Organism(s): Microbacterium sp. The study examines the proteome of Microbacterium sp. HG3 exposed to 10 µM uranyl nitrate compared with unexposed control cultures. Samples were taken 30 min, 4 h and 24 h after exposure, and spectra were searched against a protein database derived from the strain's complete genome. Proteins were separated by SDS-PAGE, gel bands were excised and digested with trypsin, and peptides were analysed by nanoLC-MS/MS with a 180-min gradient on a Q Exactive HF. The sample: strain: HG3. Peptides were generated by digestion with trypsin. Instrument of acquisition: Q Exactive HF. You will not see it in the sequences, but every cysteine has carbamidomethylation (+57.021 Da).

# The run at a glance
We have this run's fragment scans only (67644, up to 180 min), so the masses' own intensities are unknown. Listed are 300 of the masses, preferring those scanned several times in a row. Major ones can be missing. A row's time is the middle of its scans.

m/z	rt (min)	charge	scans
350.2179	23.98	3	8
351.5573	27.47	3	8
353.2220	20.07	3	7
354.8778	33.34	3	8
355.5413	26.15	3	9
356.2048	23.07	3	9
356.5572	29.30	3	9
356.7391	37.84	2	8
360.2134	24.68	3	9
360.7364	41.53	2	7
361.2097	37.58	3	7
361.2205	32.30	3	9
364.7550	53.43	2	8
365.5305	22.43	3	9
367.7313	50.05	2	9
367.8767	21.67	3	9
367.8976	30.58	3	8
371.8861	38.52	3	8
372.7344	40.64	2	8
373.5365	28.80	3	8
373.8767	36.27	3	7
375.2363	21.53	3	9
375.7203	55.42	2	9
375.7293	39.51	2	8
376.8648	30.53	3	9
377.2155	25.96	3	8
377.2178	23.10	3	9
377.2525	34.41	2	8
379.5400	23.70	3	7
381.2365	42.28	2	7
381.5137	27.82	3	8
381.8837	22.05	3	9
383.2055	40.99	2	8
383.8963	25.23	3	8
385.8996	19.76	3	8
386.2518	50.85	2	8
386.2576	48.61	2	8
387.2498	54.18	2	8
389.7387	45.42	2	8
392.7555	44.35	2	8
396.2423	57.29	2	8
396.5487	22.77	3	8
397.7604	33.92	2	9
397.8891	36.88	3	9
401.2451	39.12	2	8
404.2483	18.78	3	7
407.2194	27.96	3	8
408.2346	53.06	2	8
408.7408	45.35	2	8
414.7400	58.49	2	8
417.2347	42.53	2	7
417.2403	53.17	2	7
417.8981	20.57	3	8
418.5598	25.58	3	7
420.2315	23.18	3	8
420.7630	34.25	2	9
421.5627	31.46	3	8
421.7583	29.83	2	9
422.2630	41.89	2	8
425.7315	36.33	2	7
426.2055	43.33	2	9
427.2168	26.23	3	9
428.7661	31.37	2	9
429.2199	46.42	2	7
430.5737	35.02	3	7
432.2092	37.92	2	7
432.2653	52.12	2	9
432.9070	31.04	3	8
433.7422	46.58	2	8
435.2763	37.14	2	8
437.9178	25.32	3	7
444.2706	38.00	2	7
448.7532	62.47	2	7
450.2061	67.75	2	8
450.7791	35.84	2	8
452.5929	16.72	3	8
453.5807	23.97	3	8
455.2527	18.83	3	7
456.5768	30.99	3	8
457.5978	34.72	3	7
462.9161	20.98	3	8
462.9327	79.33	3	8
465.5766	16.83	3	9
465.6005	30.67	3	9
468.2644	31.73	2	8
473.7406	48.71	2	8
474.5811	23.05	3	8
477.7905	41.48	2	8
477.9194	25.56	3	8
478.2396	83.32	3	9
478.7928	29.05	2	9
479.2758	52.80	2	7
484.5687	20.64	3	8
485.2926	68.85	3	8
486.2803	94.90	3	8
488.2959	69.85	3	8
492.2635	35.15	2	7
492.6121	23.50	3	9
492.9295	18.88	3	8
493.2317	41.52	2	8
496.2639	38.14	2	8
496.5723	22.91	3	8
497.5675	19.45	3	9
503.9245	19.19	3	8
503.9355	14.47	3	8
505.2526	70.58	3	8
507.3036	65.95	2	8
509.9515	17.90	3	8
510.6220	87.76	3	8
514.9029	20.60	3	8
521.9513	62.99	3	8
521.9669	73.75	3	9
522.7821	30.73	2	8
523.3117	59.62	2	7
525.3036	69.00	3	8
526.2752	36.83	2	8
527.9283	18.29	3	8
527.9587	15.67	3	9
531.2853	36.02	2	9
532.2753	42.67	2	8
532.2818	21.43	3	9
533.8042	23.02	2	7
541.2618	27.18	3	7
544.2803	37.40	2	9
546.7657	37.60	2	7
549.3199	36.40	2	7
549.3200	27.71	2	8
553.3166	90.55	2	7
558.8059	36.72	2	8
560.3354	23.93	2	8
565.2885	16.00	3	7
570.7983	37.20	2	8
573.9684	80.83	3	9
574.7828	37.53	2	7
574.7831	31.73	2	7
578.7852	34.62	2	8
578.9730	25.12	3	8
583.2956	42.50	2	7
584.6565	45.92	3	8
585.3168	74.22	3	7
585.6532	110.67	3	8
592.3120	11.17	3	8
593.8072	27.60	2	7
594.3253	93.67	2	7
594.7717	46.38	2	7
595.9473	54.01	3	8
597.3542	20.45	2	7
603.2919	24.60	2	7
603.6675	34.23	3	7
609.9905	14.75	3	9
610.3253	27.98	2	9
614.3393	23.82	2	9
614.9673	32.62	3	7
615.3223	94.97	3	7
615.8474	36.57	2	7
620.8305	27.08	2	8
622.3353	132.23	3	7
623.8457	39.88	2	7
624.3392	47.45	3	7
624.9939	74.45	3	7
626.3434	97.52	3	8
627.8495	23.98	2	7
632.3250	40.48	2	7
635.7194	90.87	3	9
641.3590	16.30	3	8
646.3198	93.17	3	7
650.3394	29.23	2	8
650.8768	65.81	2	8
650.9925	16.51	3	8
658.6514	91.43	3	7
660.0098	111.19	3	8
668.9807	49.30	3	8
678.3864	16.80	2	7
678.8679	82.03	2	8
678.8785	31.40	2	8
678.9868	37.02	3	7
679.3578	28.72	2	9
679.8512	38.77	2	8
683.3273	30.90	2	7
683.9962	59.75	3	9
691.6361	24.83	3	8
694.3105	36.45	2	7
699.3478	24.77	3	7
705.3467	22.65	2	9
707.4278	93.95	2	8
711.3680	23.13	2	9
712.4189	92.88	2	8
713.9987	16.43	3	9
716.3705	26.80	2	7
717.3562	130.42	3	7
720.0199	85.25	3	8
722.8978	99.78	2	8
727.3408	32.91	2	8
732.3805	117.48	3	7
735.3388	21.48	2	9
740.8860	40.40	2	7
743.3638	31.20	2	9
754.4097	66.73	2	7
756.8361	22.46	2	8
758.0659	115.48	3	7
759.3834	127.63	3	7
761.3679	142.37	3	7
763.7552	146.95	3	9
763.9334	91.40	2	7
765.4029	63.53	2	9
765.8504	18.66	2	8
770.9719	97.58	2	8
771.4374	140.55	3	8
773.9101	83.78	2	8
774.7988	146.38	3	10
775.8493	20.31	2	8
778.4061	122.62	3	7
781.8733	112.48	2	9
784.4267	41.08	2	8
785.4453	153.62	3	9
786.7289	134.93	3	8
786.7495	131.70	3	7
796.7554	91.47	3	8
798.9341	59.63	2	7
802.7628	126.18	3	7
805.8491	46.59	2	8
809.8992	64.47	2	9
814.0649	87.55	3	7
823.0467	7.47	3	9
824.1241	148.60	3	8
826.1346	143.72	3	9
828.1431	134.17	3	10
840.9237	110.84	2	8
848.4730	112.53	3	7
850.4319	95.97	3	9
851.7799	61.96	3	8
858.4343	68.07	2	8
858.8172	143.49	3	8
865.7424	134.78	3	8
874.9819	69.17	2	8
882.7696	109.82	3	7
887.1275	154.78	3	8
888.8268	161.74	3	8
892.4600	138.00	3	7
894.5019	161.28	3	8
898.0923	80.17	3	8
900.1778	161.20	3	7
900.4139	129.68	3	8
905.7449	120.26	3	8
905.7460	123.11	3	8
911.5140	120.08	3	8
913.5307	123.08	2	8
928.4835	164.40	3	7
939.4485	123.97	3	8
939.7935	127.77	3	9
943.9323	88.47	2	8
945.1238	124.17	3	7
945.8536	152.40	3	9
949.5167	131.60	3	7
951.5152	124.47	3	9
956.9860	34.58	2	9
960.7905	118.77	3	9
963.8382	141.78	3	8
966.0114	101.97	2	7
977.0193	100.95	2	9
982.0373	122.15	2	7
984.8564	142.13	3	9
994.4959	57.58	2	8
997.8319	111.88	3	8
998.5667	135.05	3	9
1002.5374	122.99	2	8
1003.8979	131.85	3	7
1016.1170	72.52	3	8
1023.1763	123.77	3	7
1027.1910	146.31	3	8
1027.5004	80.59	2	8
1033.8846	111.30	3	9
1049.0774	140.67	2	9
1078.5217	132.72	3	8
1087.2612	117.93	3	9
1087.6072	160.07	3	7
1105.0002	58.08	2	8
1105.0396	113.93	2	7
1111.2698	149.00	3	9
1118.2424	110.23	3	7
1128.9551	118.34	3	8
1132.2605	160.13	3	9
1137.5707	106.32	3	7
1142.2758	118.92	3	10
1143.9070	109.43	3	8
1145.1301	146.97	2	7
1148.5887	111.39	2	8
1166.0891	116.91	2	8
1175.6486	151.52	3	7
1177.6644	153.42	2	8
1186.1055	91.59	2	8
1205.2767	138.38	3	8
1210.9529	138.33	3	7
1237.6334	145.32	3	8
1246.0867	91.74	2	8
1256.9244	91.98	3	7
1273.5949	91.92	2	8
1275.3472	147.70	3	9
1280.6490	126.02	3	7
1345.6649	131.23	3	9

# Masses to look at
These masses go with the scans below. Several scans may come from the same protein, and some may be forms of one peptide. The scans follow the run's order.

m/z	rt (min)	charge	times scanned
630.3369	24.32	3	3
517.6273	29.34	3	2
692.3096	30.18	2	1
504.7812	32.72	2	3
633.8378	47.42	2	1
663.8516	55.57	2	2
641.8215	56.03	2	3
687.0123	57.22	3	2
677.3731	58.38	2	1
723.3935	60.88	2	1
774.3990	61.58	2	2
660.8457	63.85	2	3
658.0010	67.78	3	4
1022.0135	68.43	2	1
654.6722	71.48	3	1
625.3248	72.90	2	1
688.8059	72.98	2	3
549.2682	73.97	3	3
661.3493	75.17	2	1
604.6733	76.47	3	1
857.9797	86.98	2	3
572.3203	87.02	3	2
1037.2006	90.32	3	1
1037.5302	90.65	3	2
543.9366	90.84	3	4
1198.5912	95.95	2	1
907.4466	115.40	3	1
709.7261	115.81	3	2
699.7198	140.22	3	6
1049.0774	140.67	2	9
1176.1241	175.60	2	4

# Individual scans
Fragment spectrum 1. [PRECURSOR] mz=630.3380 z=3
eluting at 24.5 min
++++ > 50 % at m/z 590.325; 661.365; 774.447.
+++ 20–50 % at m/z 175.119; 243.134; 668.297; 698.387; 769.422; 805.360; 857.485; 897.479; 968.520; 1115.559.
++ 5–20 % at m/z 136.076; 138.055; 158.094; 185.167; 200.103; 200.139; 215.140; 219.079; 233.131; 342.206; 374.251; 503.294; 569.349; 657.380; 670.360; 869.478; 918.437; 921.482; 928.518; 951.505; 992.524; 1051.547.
Ion assignments:
175.119,y1
374.251,y3
503.294,y4
590.325,y5
661.365,y6
774.447,y7
921.482,y8
992.524,y9
698.387,b6
769.422,b7
897.479,b8
968.520,b9
1115.559,b10
158.094,y1-NH3
857.485,y8-CH4SO
928.518,y9-CH4SO
185.167,a2
200.103,internal AQ
200.139,internal AK
219.079,internal AM(ox)
Interpretation: VLRAEEAQAM(ox)IASEAKR
Probability: 99%
Also possible: n/a

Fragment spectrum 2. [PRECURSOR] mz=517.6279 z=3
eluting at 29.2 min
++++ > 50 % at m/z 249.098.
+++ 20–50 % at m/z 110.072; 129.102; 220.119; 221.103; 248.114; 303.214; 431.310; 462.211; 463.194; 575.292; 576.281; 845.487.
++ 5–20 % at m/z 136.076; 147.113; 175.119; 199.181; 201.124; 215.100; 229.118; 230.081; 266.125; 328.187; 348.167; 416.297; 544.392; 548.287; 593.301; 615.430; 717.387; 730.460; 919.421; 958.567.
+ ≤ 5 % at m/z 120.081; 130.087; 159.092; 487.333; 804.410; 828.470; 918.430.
Ion assignments:
147.113,y1
303.214,y2
431.310,y3
544.392,y4
615.430,y5
730.460,y6
845.487,y7
958.567,y8
266.125,b2
593.301,b5
129.102,y1-H2O
130.087,y1-NH3
248.114,b2-H2O
249.098,b2-NH3
348.167,b3-NH3
462.211,b4-H2O
463.194,b4-NH3
575.292,b5-H2O
576.281,b5-NH3
918.430,b8-H2O
919.421,b8-NH3
201.124,internal DL-CO
215.100,internal VD
229.118,internal DL
328.187,internal VDL
110.072,immonium H
Interpretation: QHVDLIDDALKRK
Probability: 99%
Also possible: n/a

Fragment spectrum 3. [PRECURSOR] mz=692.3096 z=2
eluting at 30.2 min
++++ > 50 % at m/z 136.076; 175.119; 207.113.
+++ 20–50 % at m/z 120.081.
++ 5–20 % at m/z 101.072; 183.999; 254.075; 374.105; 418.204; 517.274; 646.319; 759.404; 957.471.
Ion assignments:
175.119,y1
418.204,y3
517.274,y4
646.319,y5
759.404,y6
957.471,y8-CH4SO
207.113,a2
101.072,immonium Q
136.076,immonium Y
Interpretation: AYQDM(ox)LEVNER
Probability: 90%
Also possible: n/a

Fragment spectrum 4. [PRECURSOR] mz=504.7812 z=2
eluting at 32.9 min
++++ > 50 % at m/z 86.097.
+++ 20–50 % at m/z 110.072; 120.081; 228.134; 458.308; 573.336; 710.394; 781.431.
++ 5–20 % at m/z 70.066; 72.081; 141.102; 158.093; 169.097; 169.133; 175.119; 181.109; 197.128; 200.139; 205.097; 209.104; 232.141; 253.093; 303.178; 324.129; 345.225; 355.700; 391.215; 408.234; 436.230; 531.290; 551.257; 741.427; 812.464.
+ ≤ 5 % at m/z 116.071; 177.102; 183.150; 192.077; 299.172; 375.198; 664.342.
Ion assignments:
175.119,y1
232.141,y2
345.225,y3
458.308,y4
573.336,y5
710.394,y6
355.700,y6++
781.431,y7
391.215,y7++
228.134,b3
299.172,b4
436.230,b5
551.257,b6
664.342,b7
158.093,y1-NH3
200.139,a3
408.234,a5
181.109,internal AH-CO
209.104,internal AH
253.093,internal HD
324.129,internal AHD
86.097,immonium L/I
110.072,immonium H
Interpretation: GGIAHDLLGR
Probability: 99%
Also possible: n/a

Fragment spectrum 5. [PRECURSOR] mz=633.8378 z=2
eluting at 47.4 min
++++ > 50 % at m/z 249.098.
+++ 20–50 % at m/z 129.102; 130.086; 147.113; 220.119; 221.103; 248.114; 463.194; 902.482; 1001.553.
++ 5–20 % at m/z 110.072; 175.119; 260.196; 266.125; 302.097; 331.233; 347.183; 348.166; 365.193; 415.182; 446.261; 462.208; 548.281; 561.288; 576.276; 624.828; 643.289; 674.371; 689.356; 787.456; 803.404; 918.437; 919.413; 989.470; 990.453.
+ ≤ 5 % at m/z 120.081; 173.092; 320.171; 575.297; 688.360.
Relative to scan 2, the neutral mass is about 284.20 Da lighter. The peaks in common include that scan's b2 and y1. Moved by the same mass: that scan's y4 to 260.196 (y2 here), y5 to 331.233 (y3 here), y6 to 446.261 (y4 here), y7 to 561.288 (y5 here), y8 to 674.371 (y6 here).
Ion assignments:
147.113,y1
260.196,y2
331.233,y3
446.261,y4
561.288,y5
674.371,y6
787.456,y7
902.482,y8
1001.553,y9
266.125,b2
365.193,b3
129.102,y1-H2O
130.086,y1-NH3
248.114,b2-H2O
249.098,b2-NH3
347.183,b3-H2O
348.166,b3-NH3
462.208,b4-H2O
463.194,b4-NH3
575.297,b5-H2O
576.276,b5-NH3
689.356,b6-NH3
803.404,b7-H2O
918.437,b8-H2O
919.413,b8-NH3
989.470,b9-H2O
990.453,b9-NH3
624.828,parent-H2O++
302.097,internal DDA
415.182,internal IDDA
110.072,immonium H
Interpretation: QHVDLIDDALK
Probability: 99%
Also possible: n/a

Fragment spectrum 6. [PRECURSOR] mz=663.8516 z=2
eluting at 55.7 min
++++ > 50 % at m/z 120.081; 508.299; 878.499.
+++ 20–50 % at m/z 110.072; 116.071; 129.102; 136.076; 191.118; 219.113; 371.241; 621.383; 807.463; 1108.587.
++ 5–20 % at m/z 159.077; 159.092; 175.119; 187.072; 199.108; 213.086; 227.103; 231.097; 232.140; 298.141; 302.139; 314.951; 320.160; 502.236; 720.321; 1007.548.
Ion assignments:
116.071,y1
371.241,y3
508.299,y4
621.383,y5
807.463,y6
878.499,y7
1007.548,y8
1108.587,y9
219.113,b2
320.160,b3
191.118,a2
213.086,internal TE-H2O
231.097,internal TE
110.072,immonium H
120.081,immonium F
159.092,immonium W
Interpretation: FATEAWLHRVP
Probability: 99%
Also possible: n/a

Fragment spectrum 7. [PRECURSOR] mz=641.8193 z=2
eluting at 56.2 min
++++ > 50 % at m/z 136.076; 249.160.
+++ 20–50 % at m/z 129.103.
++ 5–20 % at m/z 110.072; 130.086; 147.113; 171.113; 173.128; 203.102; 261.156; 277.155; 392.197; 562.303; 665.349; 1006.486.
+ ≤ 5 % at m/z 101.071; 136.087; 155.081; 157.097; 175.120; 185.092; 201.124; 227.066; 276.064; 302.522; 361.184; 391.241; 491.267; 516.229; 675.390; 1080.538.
Ion assignments:
147.113,y1
261.156,y2
392.197,y3
491.267,y4
562.303,y5
675.390,y6
1006.486,y9
277.155,b2
129.103,y1-H2O
130.086,y1-NH3
249.160,a2
171.113,internal AV
173.128,internal LS-CO
201.124,internal LS
136.076,immonium Y
Interpretation: YLSDEIAVMNK
Probability: 99%
Also possible: n/a

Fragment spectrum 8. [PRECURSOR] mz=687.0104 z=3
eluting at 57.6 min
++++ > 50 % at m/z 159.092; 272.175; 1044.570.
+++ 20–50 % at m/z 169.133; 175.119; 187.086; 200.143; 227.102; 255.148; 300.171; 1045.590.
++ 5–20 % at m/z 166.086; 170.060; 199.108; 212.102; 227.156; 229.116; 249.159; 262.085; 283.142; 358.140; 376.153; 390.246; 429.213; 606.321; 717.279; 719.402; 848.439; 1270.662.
Ion assignments:
175.119,y1
390.246,y3
606.321,y5
719.402,y6
848.439,y7
1044.570,y9
1270.662,y11
300.171,b2
429.213,b3
272.175,a2
199.108,internal PE-CO
212.102,internal NP
227.102,internal PE
262.085,internal M(ox)N
358.140,internal EVM(ox)-H2O
376.153,internal EVM(ox)
159.092,immonium W
Interpretation: WIEVM(ox)NPEPVELTDKSR
Probability: 99%
Also possible: n/a

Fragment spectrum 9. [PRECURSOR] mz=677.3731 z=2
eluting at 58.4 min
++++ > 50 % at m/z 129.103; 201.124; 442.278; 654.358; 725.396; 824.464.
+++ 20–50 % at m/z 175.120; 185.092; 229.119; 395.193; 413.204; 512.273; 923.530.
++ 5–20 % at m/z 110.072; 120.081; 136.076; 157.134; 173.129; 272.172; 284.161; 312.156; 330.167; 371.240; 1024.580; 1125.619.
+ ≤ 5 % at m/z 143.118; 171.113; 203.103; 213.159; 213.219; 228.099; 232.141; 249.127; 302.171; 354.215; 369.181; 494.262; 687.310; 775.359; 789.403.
Ion assignments:
175.120,y1
371.240,y3
442.278,y4
654.358,y6
725.396,y7
824.464,y8
923.530,y9
1024.580,y10
1125.619,y11
229.119,b2
330.167,b3
354.215,y3-NH3
312.156,b3-H2O
413.204,b4-H2O
512.273,b5-H2O
201.124,a2
302.171,a3
143.118,internal VA-CO
171.113,internal VA
185.092,internal TT-H2O
203.103,internal TT
Interpretation: DITTVVAPDAPVR
Probability: 99%
Also possible: n/a

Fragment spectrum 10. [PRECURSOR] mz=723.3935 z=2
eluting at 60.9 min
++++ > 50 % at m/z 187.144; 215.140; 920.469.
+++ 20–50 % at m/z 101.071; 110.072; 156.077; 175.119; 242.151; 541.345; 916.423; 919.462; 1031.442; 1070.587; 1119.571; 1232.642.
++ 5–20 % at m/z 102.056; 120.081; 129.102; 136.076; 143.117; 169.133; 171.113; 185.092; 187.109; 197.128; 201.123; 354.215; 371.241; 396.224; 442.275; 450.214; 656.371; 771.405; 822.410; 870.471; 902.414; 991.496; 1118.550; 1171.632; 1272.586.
Ion assignments:
156.077,y1
822.410,y7
919.462,y8
1118.550,y11
215.140,b2
197.128,b2-H2O
187.144,a2
242.151,internal LGA
102.056,immonium E
110.072,immonium H
920.469,y8 isotope
Interpretation: TLLGAAPSLLESHH
Probability: 90%
Also possible: n/a

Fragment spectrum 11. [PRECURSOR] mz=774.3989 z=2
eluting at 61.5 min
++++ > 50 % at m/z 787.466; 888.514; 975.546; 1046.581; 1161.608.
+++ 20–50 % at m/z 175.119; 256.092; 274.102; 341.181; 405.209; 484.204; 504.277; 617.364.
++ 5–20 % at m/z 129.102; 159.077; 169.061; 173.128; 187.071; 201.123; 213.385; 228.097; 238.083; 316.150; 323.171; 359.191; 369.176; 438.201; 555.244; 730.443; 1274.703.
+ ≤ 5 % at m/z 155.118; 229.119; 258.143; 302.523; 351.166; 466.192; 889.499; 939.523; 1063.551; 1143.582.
Ion assignments:
175.119,y1
405.209,y3
504.277,y4
617.364,y5
730.443,y6
787.466,y7
888.514,y8
975.546,y9
1046.581,y10
1161.608,y11
1274.703,y12
187.071,b2
274.102,b3
1143.582,b12
169.061,b2-H2O
256.092,b3-H2O
369.176,b4-H2O
484.204,b5-H2O
555.244,b6-H2O
159.077,a2
173.128,internal SL-CO
201.123,internal SL
229.119,internal LD
258.143,internal GSL
316.150,internal SLD
359.191,internal STGL
Interpretation: EGSLDASTGLLVTER
Probability: 99%
Also possible: n/a

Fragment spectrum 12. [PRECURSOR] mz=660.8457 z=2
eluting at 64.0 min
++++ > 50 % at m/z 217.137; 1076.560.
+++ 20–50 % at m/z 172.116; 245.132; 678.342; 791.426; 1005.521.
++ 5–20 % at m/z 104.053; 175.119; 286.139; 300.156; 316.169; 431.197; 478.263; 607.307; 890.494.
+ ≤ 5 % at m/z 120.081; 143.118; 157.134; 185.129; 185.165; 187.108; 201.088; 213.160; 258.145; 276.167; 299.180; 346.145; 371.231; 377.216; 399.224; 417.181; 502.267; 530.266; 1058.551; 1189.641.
Ion assignments:
175.119,y1
276.167,y2
377.216,y3
478.263,y4
607.307,y5
678.342,y6
791.426,y7
890.494,y8
1005.521,y9
1076.560,y10
1189.641,y11
245.132,b2
316.169,b3
431.197,b4
530.266,b5
1058.551,y10-H2O
217.137,a2
502.267,a5
157.134,internal IA-CO
185.129,internal IA
185.165,internal VL-CO
201.088,internal AE
213.160,internal VL
286.139,internal ADV
300.156,internal IAD
399.224,internal IADV
104.053,immonium M
Interpretation: MIADVLAETTTR
Probability: 99%
Also possible: n/a

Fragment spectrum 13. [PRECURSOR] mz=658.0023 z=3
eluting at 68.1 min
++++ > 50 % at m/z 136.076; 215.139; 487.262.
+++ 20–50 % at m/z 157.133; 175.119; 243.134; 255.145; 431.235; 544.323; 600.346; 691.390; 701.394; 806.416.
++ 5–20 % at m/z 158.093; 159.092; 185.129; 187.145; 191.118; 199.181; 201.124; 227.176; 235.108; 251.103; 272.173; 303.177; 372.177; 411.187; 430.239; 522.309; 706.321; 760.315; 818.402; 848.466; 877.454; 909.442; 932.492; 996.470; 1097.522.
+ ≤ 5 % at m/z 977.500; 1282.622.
Ion assignments:
175.119,y1
303.177,y2
431.235,y3
544.323,y4
691.390,y5
806.416,y6
877.454,y7
227.176,b2
522.309,b5
932.492,b9
158.093,y1-NH3
199.181,a2
235.108,internal YA
411.187,internal PPTD
136.076,immonium Y
Interpretation: LLGHTPPTDYADFLQQR
Probability: 99%
Also possible: n/a

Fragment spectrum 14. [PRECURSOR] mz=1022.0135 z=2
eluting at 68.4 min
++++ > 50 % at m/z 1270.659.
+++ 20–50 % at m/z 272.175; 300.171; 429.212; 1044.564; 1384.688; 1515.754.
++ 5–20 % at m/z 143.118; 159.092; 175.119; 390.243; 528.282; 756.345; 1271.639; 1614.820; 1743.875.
Relative to scan 8, this peptide measures about 16.00 Da lighter. Shared peaks include scan 8's b2, b3, y1, y3, y9 and y11.
Ion assignments:
175.119,y1
390.243,y3
1044.564,y9
1270.659,y11
1384.688,y12
1515.754,y13
1614.820,y14
1743.875,y15
300.171,b2
429.212,b3
528.282,b4
756.345,b6-NH3
272.175,a2
159.092,immonium W
Interpretation: WIEVMNPEPVELTDKSR
Probability: 99%
Also possible: n/a

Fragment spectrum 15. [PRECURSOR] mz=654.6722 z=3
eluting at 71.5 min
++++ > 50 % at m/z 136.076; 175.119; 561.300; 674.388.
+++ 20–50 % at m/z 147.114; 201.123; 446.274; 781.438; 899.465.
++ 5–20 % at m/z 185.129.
Ion assignments:
175.119,y1
446.274,y4
561.300,y5
674.388,y6
899.465,b9
185.129,internal AL
201.123,internal LS
Interpretation: LERGDLSGASDSVLDALSR picked at isotope +1
Probability: 90%
Also possible: n/a

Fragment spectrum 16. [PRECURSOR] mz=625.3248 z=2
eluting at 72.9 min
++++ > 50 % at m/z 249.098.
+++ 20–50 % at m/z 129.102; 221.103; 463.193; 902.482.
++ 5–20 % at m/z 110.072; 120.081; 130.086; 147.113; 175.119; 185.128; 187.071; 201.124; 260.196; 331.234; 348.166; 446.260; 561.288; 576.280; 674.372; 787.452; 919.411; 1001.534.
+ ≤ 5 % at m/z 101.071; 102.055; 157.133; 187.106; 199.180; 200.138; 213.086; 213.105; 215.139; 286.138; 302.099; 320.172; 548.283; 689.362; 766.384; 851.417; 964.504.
Relative to scan 5, this peptide measures about 17.03 Da lighter. Shared peaks include that scan's y1, y2, y3, y4, y5, y6, y7 and y8. Shifted by that mass: that scan's b2 to 249.098, b3 to 348.166.
Ion assignments:
147.113,y1
260.196,y2
331.234,y3
446.260,y4
561.288,y5
674.372,y6
787.452,y7
902.482,y8
249.098,b2
348.166,b3
463.193,b4
576.280,b5
689.362,b6
919.411,b8
129.102,y1-H2O
130.086,y1-NH3
221.103,a2
320.172,a3
548.283,a5
157.133,internal AL-CO
185.128,internal AL
187.071,internal DA
302.099,internal DDA
101.071,immonium Q
110.072,immonium H
Interpretation: (pyro)-QHVDLIDDALK
Probability: 99%
Also possible: n/a

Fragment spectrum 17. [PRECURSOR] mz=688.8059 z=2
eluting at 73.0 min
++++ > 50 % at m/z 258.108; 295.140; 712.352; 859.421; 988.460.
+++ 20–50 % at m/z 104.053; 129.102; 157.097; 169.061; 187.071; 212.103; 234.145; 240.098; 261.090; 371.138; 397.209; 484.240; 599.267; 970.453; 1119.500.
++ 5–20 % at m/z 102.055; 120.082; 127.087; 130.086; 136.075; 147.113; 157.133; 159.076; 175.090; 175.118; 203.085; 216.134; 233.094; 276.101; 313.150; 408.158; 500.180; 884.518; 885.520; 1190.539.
Ion assignments:
147.113,y1
234.145,y2
397.209,y3
484.240,y4
599.267,y5
712.352,y6
859.421,y7
988.460,y8
1119.500,y9
1190.539,y10
187.071,b2
258.108,b3
129.102,y1-H2O
130.086,y1-NH3
216.134,y2-H2O
970.453,y8-H2O
169.061,b2-H2O
240.098,b3-H2O
371.138,b4-H2O
500.180,b5-H2O
102.055,a1
159.076,a2
175.090,internal AM-CO
203.085,internal AM
233.094,internal ME-CO
261.090,internal ME
408.158,internal MEF
104.053,immonium M
120.082,immonium F
136.075,immonium Y
Interpretation: EGAMEFLDSYSK
Probability: 99%
Also possible: n/a

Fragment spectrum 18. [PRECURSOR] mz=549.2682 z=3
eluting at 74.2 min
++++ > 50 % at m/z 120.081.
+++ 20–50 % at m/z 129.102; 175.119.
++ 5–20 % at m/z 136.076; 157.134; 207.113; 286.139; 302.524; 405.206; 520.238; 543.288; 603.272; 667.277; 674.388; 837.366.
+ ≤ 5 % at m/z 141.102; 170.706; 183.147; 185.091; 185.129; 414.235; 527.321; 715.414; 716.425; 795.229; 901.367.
Ion assignments:
175.119,y1
405.206,y3
520.238,y4
667.277,y5
901.367,y7
414.235,b4
527.321,b5
674.388,b6
603.272,y5-CH4SO
141.102,b3-H2O++
286.139,internal IGD
120.081,immonium F
Interpretation: KIGDLFASFM(ox)DTER
Probability: 99%
Also possible: n/a

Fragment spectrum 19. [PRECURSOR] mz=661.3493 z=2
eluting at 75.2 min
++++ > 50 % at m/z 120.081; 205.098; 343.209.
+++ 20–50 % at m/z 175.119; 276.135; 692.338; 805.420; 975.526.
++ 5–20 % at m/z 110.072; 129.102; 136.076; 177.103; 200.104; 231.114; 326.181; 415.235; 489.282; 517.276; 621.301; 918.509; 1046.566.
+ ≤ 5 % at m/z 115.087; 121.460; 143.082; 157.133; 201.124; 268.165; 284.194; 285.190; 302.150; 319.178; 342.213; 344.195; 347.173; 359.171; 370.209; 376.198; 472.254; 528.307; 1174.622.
Ion assignments:
175.119,y1
343.209,y3
621.301,y5
692.338,y6
805.420,y7
918.509,y8
975.526,y9
1046.566,y10
1174.622,y12
205.098,b2
276.135,b3
347.173,b4
517.276,b6
326.181,y3-NH3
177.103,a2
319.178,a4
489.282,a6
115.087,internal AA-CO
143.082,internal AA
200.104,internal GAA
120.081,immonium F
136.076,immonium Y
Interpretation: FGAAGLLAYDPAR
Probability: 99%
Also possible: n/a

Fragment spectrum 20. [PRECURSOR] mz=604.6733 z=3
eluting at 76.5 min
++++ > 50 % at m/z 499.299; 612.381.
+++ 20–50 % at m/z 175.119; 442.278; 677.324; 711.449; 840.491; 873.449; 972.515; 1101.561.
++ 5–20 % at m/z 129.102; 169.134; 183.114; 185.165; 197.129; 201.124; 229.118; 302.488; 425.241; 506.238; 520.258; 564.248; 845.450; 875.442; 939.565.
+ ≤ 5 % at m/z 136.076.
Ion assignments:
175.119,y1
442.278,y4
499.299,y5
612.381,y6
711.449,y7
840.491,y8
939.565,y9
564.248,b4
677.324,b5
873.449,b7
972.515,b8
1101.561,b9
845.450,a7
169.134,internal PV-CO
197.129,internal PV
201.124,internal DI-CO
229.118,internal DI
425.241,internal DIPV
136.076,immonium Y
Interpretation: ERYDIPVVEVIGPAVR
Probability: 99%
Also possible: n/a

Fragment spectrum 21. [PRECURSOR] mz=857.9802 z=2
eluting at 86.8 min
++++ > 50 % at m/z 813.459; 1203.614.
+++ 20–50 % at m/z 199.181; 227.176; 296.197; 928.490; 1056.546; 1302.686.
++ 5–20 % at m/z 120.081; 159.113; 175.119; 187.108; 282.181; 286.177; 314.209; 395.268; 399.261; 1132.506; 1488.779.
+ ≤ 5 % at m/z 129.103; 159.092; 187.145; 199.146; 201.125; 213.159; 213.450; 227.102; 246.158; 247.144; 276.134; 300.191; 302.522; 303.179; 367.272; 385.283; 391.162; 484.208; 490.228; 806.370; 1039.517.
Ion assignments:
175.119,y1
246.158,y2
813.459,y8
928.490,y9
1056.546,y10
1203.614,y11
1302.686,y12
1488.779,y14
227.176,b2
314.209,b3
1039.517,y10-NH3
296.197,b3-H2O
395.268,b4-H2O
199.181,a2
159.113,internal SV-CO
187.108,internal SV
199.146,internal VV
201.125,internal LS
247.144,internal VF
276.134,internal FQ
282.181,internal LSV-H2O
286.177,internal SVV
300.191,internal LSV
391.162,internal FQD
399.261,internal LSVV
490.228,internal VFQD
120.081,immonium F
Interpretation: ILSVVFQDPATALNAR
Probability: 99%
Also possible: n/a

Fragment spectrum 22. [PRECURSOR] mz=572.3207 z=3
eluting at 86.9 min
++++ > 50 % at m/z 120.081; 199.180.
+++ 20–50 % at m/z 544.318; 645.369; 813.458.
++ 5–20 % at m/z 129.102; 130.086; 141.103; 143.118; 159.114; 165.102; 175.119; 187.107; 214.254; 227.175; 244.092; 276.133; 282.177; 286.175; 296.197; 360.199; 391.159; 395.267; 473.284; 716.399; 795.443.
The same neutral mass as scan 21, in a different charge state and at about the same time. Recurring here: that scan's b2, y1 and y8.
Ion assignments:
175.119,y1
360.199,y3
473.284,y4
544.318,y5
645.369,y6
716.399,y7
813.458,y8
227.175,b2
795.443,y8-H2O
296.197,b3-H2O
395.267,b4-H2O
199.180,a2
159.114,internal SV-CO
187.107,internal SV
244.092,internal QD
276.133,internal FQ
286.175,internal SVV
391.159,internal FQD
120.081,immonium F
Interpretation: ILSVVFQDPATALNAR
Probability: 99%
Also possible: n/a

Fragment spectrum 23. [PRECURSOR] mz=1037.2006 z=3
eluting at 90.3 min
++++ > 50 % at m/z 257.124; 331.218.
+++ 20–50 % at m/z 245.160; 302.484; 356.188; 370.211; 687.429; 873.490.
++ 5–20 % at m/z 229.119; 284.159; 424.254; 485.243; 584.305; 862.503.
Ion assignments:
331.218,y2
687.429,y5
873.490,y7
356.188,b4
584.305,b6
229.119,internal LD
257.124,internal AGQ
370.211,internal AGQL
Interpretation: VAGQLDLGFVYVDGSTVGEITDADLKDRR
Probability: 60%
Also possible: n/a

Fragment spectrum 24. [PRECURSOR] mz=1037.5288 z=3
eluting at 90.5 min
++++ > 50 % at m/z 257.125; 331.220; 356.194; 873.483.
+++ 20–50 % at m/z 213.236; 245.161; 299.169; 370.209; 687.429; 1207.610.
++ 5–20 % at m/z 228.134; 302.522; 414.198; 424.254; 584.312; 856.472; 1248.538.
Ion assignments:
331.220,y2
687.429,y5
873.483,y7
228.134,b3
356.194,b4
584.312,b6
856.472,y7-NH3
257.125,internal AGQ
299.169,internal GQL
370.209,internal AGQL
414.198,internal GQLD
Interpretation: VAGQLDLGFVYVDGSTVGEITDADLKDRR picked at isotope +1
Probability: 60%
Also possible: n/a

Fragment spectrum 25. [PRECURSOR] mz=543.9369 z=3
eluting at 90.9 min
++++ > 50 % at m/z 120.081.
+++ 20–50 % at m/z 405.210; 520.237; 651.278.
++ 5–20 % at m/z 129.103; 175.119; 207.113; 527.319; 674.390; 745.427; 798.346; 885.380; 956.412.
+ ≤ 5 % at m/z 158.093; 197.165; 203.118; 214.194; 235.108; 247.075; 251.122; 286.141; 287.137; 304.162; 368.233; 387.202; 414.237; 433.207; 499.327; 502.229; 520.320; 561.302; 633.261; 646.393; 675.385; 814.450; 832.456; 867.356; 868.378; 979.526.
Compared with scan 18, the neutral mass is about 15.99 Da lighter. The peaks in common include that scan's b4, b5, b6, y1, y3 and y4. Moved by the same mass: scan 18's y5 to 651.278, y7 to 885.380.
Ion assignments:
175.119,y1
304.162,y2
405.210,y3
520.237,y4
651.278,y5
798.346,y6
885.380,y7
956.412,y8
414.237,b4
527.319,b5
674.390,b6
745.427,b7
832.456,b8
979.526,b9
158.093,y1-NH3
287.137,y2-NH3
387.202,y3-H2O
502.229,y4-H2O
633.261,y5-H2O
814.450,b8-H2O
214.194,a2
499.327,a5
646.393,a6
207.113,internal SF-CO
235.108,internal SF
247.075,internal MD
286.141,internal IGD
433.207,internal GDLF
120.081,immonium F
Interpretation: KIGDLFASFMDTER
Probability: 99%
Also possible: n/a

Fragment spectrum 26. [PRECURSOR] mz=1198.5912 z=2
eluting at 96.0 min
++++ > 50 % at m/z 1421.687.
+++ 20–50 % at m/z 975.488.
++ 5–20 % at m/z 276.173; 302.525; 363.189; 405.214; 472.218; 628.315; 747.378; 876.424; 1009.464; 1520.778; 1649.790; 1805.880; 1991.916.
Ion assignments:
363.189,y3
1009.464,y9
1421.687,y13
1520.778,y14
1649.790,y15
1805.880,y17
276.173,b2
405.214,b3
747.378,b6
876.424,b7
975.488,b8
472.218,internal EWGV
Interpretation: FKEWGVEVPTTLDEMSALTDK
Probability: 90%
Also possible: n/a

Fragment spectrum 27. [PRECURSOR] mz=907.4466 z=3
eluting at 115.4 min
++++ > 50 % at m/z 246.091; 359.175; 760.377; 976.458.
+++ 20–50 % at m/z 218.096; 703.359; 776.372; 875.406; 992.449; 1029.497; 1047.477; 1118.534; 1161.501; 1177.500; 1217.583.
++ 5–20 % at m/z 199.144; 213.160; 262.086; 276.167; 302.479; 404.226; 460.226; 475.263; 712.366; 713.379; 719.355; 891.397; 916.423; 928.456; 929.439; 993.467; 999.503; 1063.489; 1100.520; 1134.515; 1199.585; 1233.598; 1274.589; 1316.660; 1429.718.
Ion assignments: -
Interpretation: none found
Several fragments fit a peptide of similar m/z: NMITGAAQM(ox)DGAILVVAATDGPMAQTR, charge 3, m/z 907.11; its peaks: b2 246.091, y2 276.167, b3 359.175, y3 404.226, b4 460.226, y4 475.263, y6 703.359, y7 760.377, y8 875.406, y9 976.458, y11 1118.534, b12 1177.500, y13 1316.660

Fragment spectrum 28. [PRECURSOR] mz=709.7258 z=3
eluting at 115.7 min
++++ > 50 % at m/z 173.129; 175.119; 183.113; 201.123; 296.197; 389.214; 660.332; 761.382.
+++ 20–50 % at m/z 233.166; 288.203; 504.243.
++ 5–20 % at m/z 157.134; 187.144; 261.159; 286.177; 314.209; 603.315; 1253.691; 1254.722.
Ion assignments:
175.119,y1
389.214,y3
504.243,y4
603.315,y5
660.332,y6
761.382,y7
201.123,b2
314.209,b3
183.113,b2-H2O
296.197,b3-H2O
173.129,a2
286.177,internal TLA
Interpretation: VTLALLDRLEELTGVDVDR
Probability: 99%
Also possible: n/a

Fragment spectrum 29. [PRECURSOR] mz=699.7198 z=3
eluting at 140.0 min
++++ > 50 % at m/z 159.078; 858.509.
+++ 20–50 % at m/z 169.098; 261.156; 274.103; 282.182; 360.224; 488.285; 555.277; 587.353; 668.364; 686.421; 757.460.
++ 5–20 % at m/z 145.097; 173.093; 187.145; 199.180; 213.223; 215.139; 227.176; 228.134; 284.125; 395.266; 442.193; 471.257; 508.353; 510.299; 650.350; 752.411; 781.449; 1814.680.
Ion assignments:
261.156,y3
360.224,y4
488.285,y5
587.353,y6
686.421,y7
757.460,y8
858.509,y9
159.078,b2
274.103,b3
442.193,b5
555.277,b6
668.364,b7
781.449,b8
471.257,y5-NH3
650.350,b7-H2O
145.097,internal TA-CO
169.098,internal PA
173.093,internal TA
187.145,internal TI-CO
199.180,internal LL-CO
215.139,internal TI
227.176,internal LL
228.134,internal VQ
282.182,internal PAL
284.125,internal ADP
395.266,internal PALL
508.353,internal PALLI
Interpretation: SADPALLIEDTITAVVQVGGK
Probability: 99%
Also possible: n/a

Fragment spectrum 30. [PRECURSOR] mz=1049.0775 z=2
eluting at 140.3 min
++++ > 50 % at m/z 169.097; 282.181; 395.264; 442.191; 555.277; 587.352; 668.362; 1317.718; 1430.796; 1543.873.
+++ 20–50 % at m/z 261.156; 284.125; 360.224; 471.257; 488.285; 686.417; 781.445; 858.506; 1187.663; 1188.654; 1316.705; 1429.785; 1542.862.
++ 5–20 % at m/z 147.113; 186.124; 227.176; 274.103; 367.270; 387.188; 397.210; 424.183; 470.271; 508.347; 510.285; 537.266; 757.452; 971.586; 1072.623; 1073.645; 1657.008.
The same neutral mass as scan 29, in a different charge state and at about the same time. Shared peaks include that scan's b8, y3, y4, y5, y6, y7, y8 and y9.
Ion assignments:
147.113,y1
261.156,y3
360.224,y4
488.285,y5
587.352,y6
686.417,y7
757.452,y8
858.506,y9
971.586,y10
1072.623,y11
1187.663,y12
1316.705,y13
1429.785,y14
1542.862,y15
274.103,b3
442.191,b5
555.277,b6
668.362,b7
781.445,b8
186.124,y2-H2O
471.257,y5-NH3
424.183,b5-H2O
537.266,b6-H2O
169.097,internal PA
227.176,internal LL
282.181,internal PAL
284.125,internal ADP
395.264,internal PALL
397.210,internal DPAL
508.347,internal PALLI
Interpretation: SADPALLIEDTITAVVQVGGK
Probability: 99%
Also possible: n/a

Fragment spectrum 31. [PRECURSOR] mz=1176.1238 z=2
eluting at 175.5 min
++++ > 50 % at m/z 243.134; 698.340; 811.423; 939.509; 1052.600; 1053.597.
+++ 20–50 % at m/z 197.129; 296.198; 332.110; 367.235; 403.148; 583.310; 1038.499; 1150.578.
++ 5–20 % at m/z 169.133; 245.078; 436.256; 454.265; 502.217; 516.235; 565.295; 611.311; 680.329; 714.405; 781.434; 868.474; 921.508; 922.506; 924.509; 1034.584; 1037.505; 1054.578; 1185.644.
Ion assignments:
698.340,y7
811.423,y8
924.509,y9
868.474,b9
680.329,y7-H2O
583.310,b12-NH3++
Interpretation: VERAGAGQVRSAGWLLETLAAHG picked at isotope +2
Probability: 55%
Also possible: n/a

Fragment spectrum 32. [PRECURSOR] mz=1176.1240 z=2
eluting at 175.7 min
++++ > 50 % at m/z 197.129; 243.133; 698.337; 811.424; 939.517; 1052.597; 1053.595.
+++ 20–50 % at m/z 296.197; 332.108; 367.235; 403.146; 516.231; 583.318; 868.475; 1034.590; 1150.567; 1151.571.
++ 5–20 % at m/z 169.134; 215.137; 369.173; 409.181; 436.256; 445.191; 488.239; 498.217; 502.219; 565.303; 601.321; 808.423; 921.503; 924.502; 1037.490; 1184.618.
Ion assignments:
698.337,y7
811.424,y8
924.502,y9
868.475,b9
583.318,b12-NH3++
Interpretation: VERAGAGQVRSAGWLLETLAAHG picked at isotope +2
Probability: 55%
Also possible: n/a

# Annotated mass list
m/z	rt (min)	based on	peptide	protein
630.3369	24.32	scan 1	VLRAEEAQAM(ox)IASEAKR	-
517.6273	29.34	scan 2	QHVDLIDDALKRK	frr
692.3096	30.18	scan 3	AYQDM(ox)LEVNER	murI
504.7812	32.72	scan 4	GGIAHDLLGR	-
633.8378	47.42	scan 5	QHVDLIDDALK	frr
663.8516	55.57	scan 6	FATEAWLHRVP	Biotin/lipoate A/B protein ligase family protein (A0AAJ5VAB9)
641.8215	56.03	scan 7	YLSDEIAVMNK	ABC transporter ATP-binding protein (A0A4Y4B3W7)
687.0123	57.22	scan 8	WIEVM(ox)NPEPVELTDKSR	-
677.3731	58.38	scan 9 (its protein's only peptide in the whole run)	DITTVVAPDAPVR	cmk (rests on one peptide)
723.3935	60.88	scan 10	TLLGAAPSLLESHH	ABC transporter ATP-binding protein (A0A4Y4B3W7)
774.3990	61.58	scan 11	EGSLDASTGLLVTER	-
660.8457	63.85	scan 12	MIADVLAETTTR	frr
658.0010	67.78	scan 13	LLGHTPPTDYADFLQQR	-
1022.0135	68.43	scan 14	WIEVMNPEPVELTDKSR	-
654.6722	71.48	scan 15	LERGDLSGASDSVLDALSR picked at isotope +1	-
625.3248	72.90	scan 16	(pyro)-QHVDLIDDALK	frr
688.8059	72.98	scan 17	EGAMEFLDSYSK	-
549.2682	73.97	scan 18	KIGDLFASFM(ox)DTER	-
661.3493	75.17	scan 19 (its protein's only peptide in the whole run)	FGAAGLLAYDPAR	NTP pyrophosphohydrolase (A0A4Y4BBI0) (rests on one peptide)
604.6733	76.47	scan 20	ERYDIPVVEVIGPAVR	murI
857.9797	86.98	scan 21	ILSVVFQDPATALNAR	ABC transporter ATP-binding protein (A0A4Y4B3W7)
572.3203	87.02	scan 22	ILSVVFQDPATALNAR	ABC transporter ATP-binding protein (A0A4Y4B3W7)
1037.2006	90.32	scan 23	VAGQLDLGFVYVDGSTVGEITDADLKDRR (uncertain)	-
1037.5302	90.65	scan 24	VAGQLDLGFVYVDGSTVGEITDADLKDRR picked at isotope +1 (uncertain)	-
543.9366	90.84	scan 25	KIGDLFASFMDTER	-
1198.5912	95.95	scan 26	FKEWGVEVPTTLDEMSALTDK	-
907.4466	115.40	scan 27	no label	-
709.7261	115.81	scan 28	VTLALLDRLEELTGVDVDR	PAC2 family protein (A0AAD3X4P8)
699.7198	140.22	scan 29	SADPALLIEDTITAVVQVGGK	-
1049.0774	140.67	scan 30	SADPALLIEDTITAVVQVGGK	-
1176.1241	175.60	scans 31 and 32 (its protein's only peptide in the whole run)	VERAGAGQVRSAGWLLETLAAHG picked at isotope +2 (uncertain)	NTP pyrophosphohydrolase (A0A4Y4BBI0), if the peptide is right (rests on one peptide)

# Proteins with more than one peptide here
- Scans 2, 5, 12 and 16: 3 peptides of Ribosome recycling factor (frr, A0ACD4B1T8, Microbacterium maritypicum). These scans cover residues 1-12 and 165-177 of its 184 residues.
- Scans 3 and 20: 2 peptides of Glutamate racemase (murI, A0ACD4BA24, Microbacterium maritypicum). These scans cover residues 86-101 and 125-135 of its 276 residues.
- Scans 7, 10, 21 and 22: 3 peptides of ABC transporter ATP-binding protein (MLI01_02770, A0A4Y4B3W7, Microbacterium maritypicum). These scans cover residues 93-108, 220-230 and 253-266 of its 266 residues.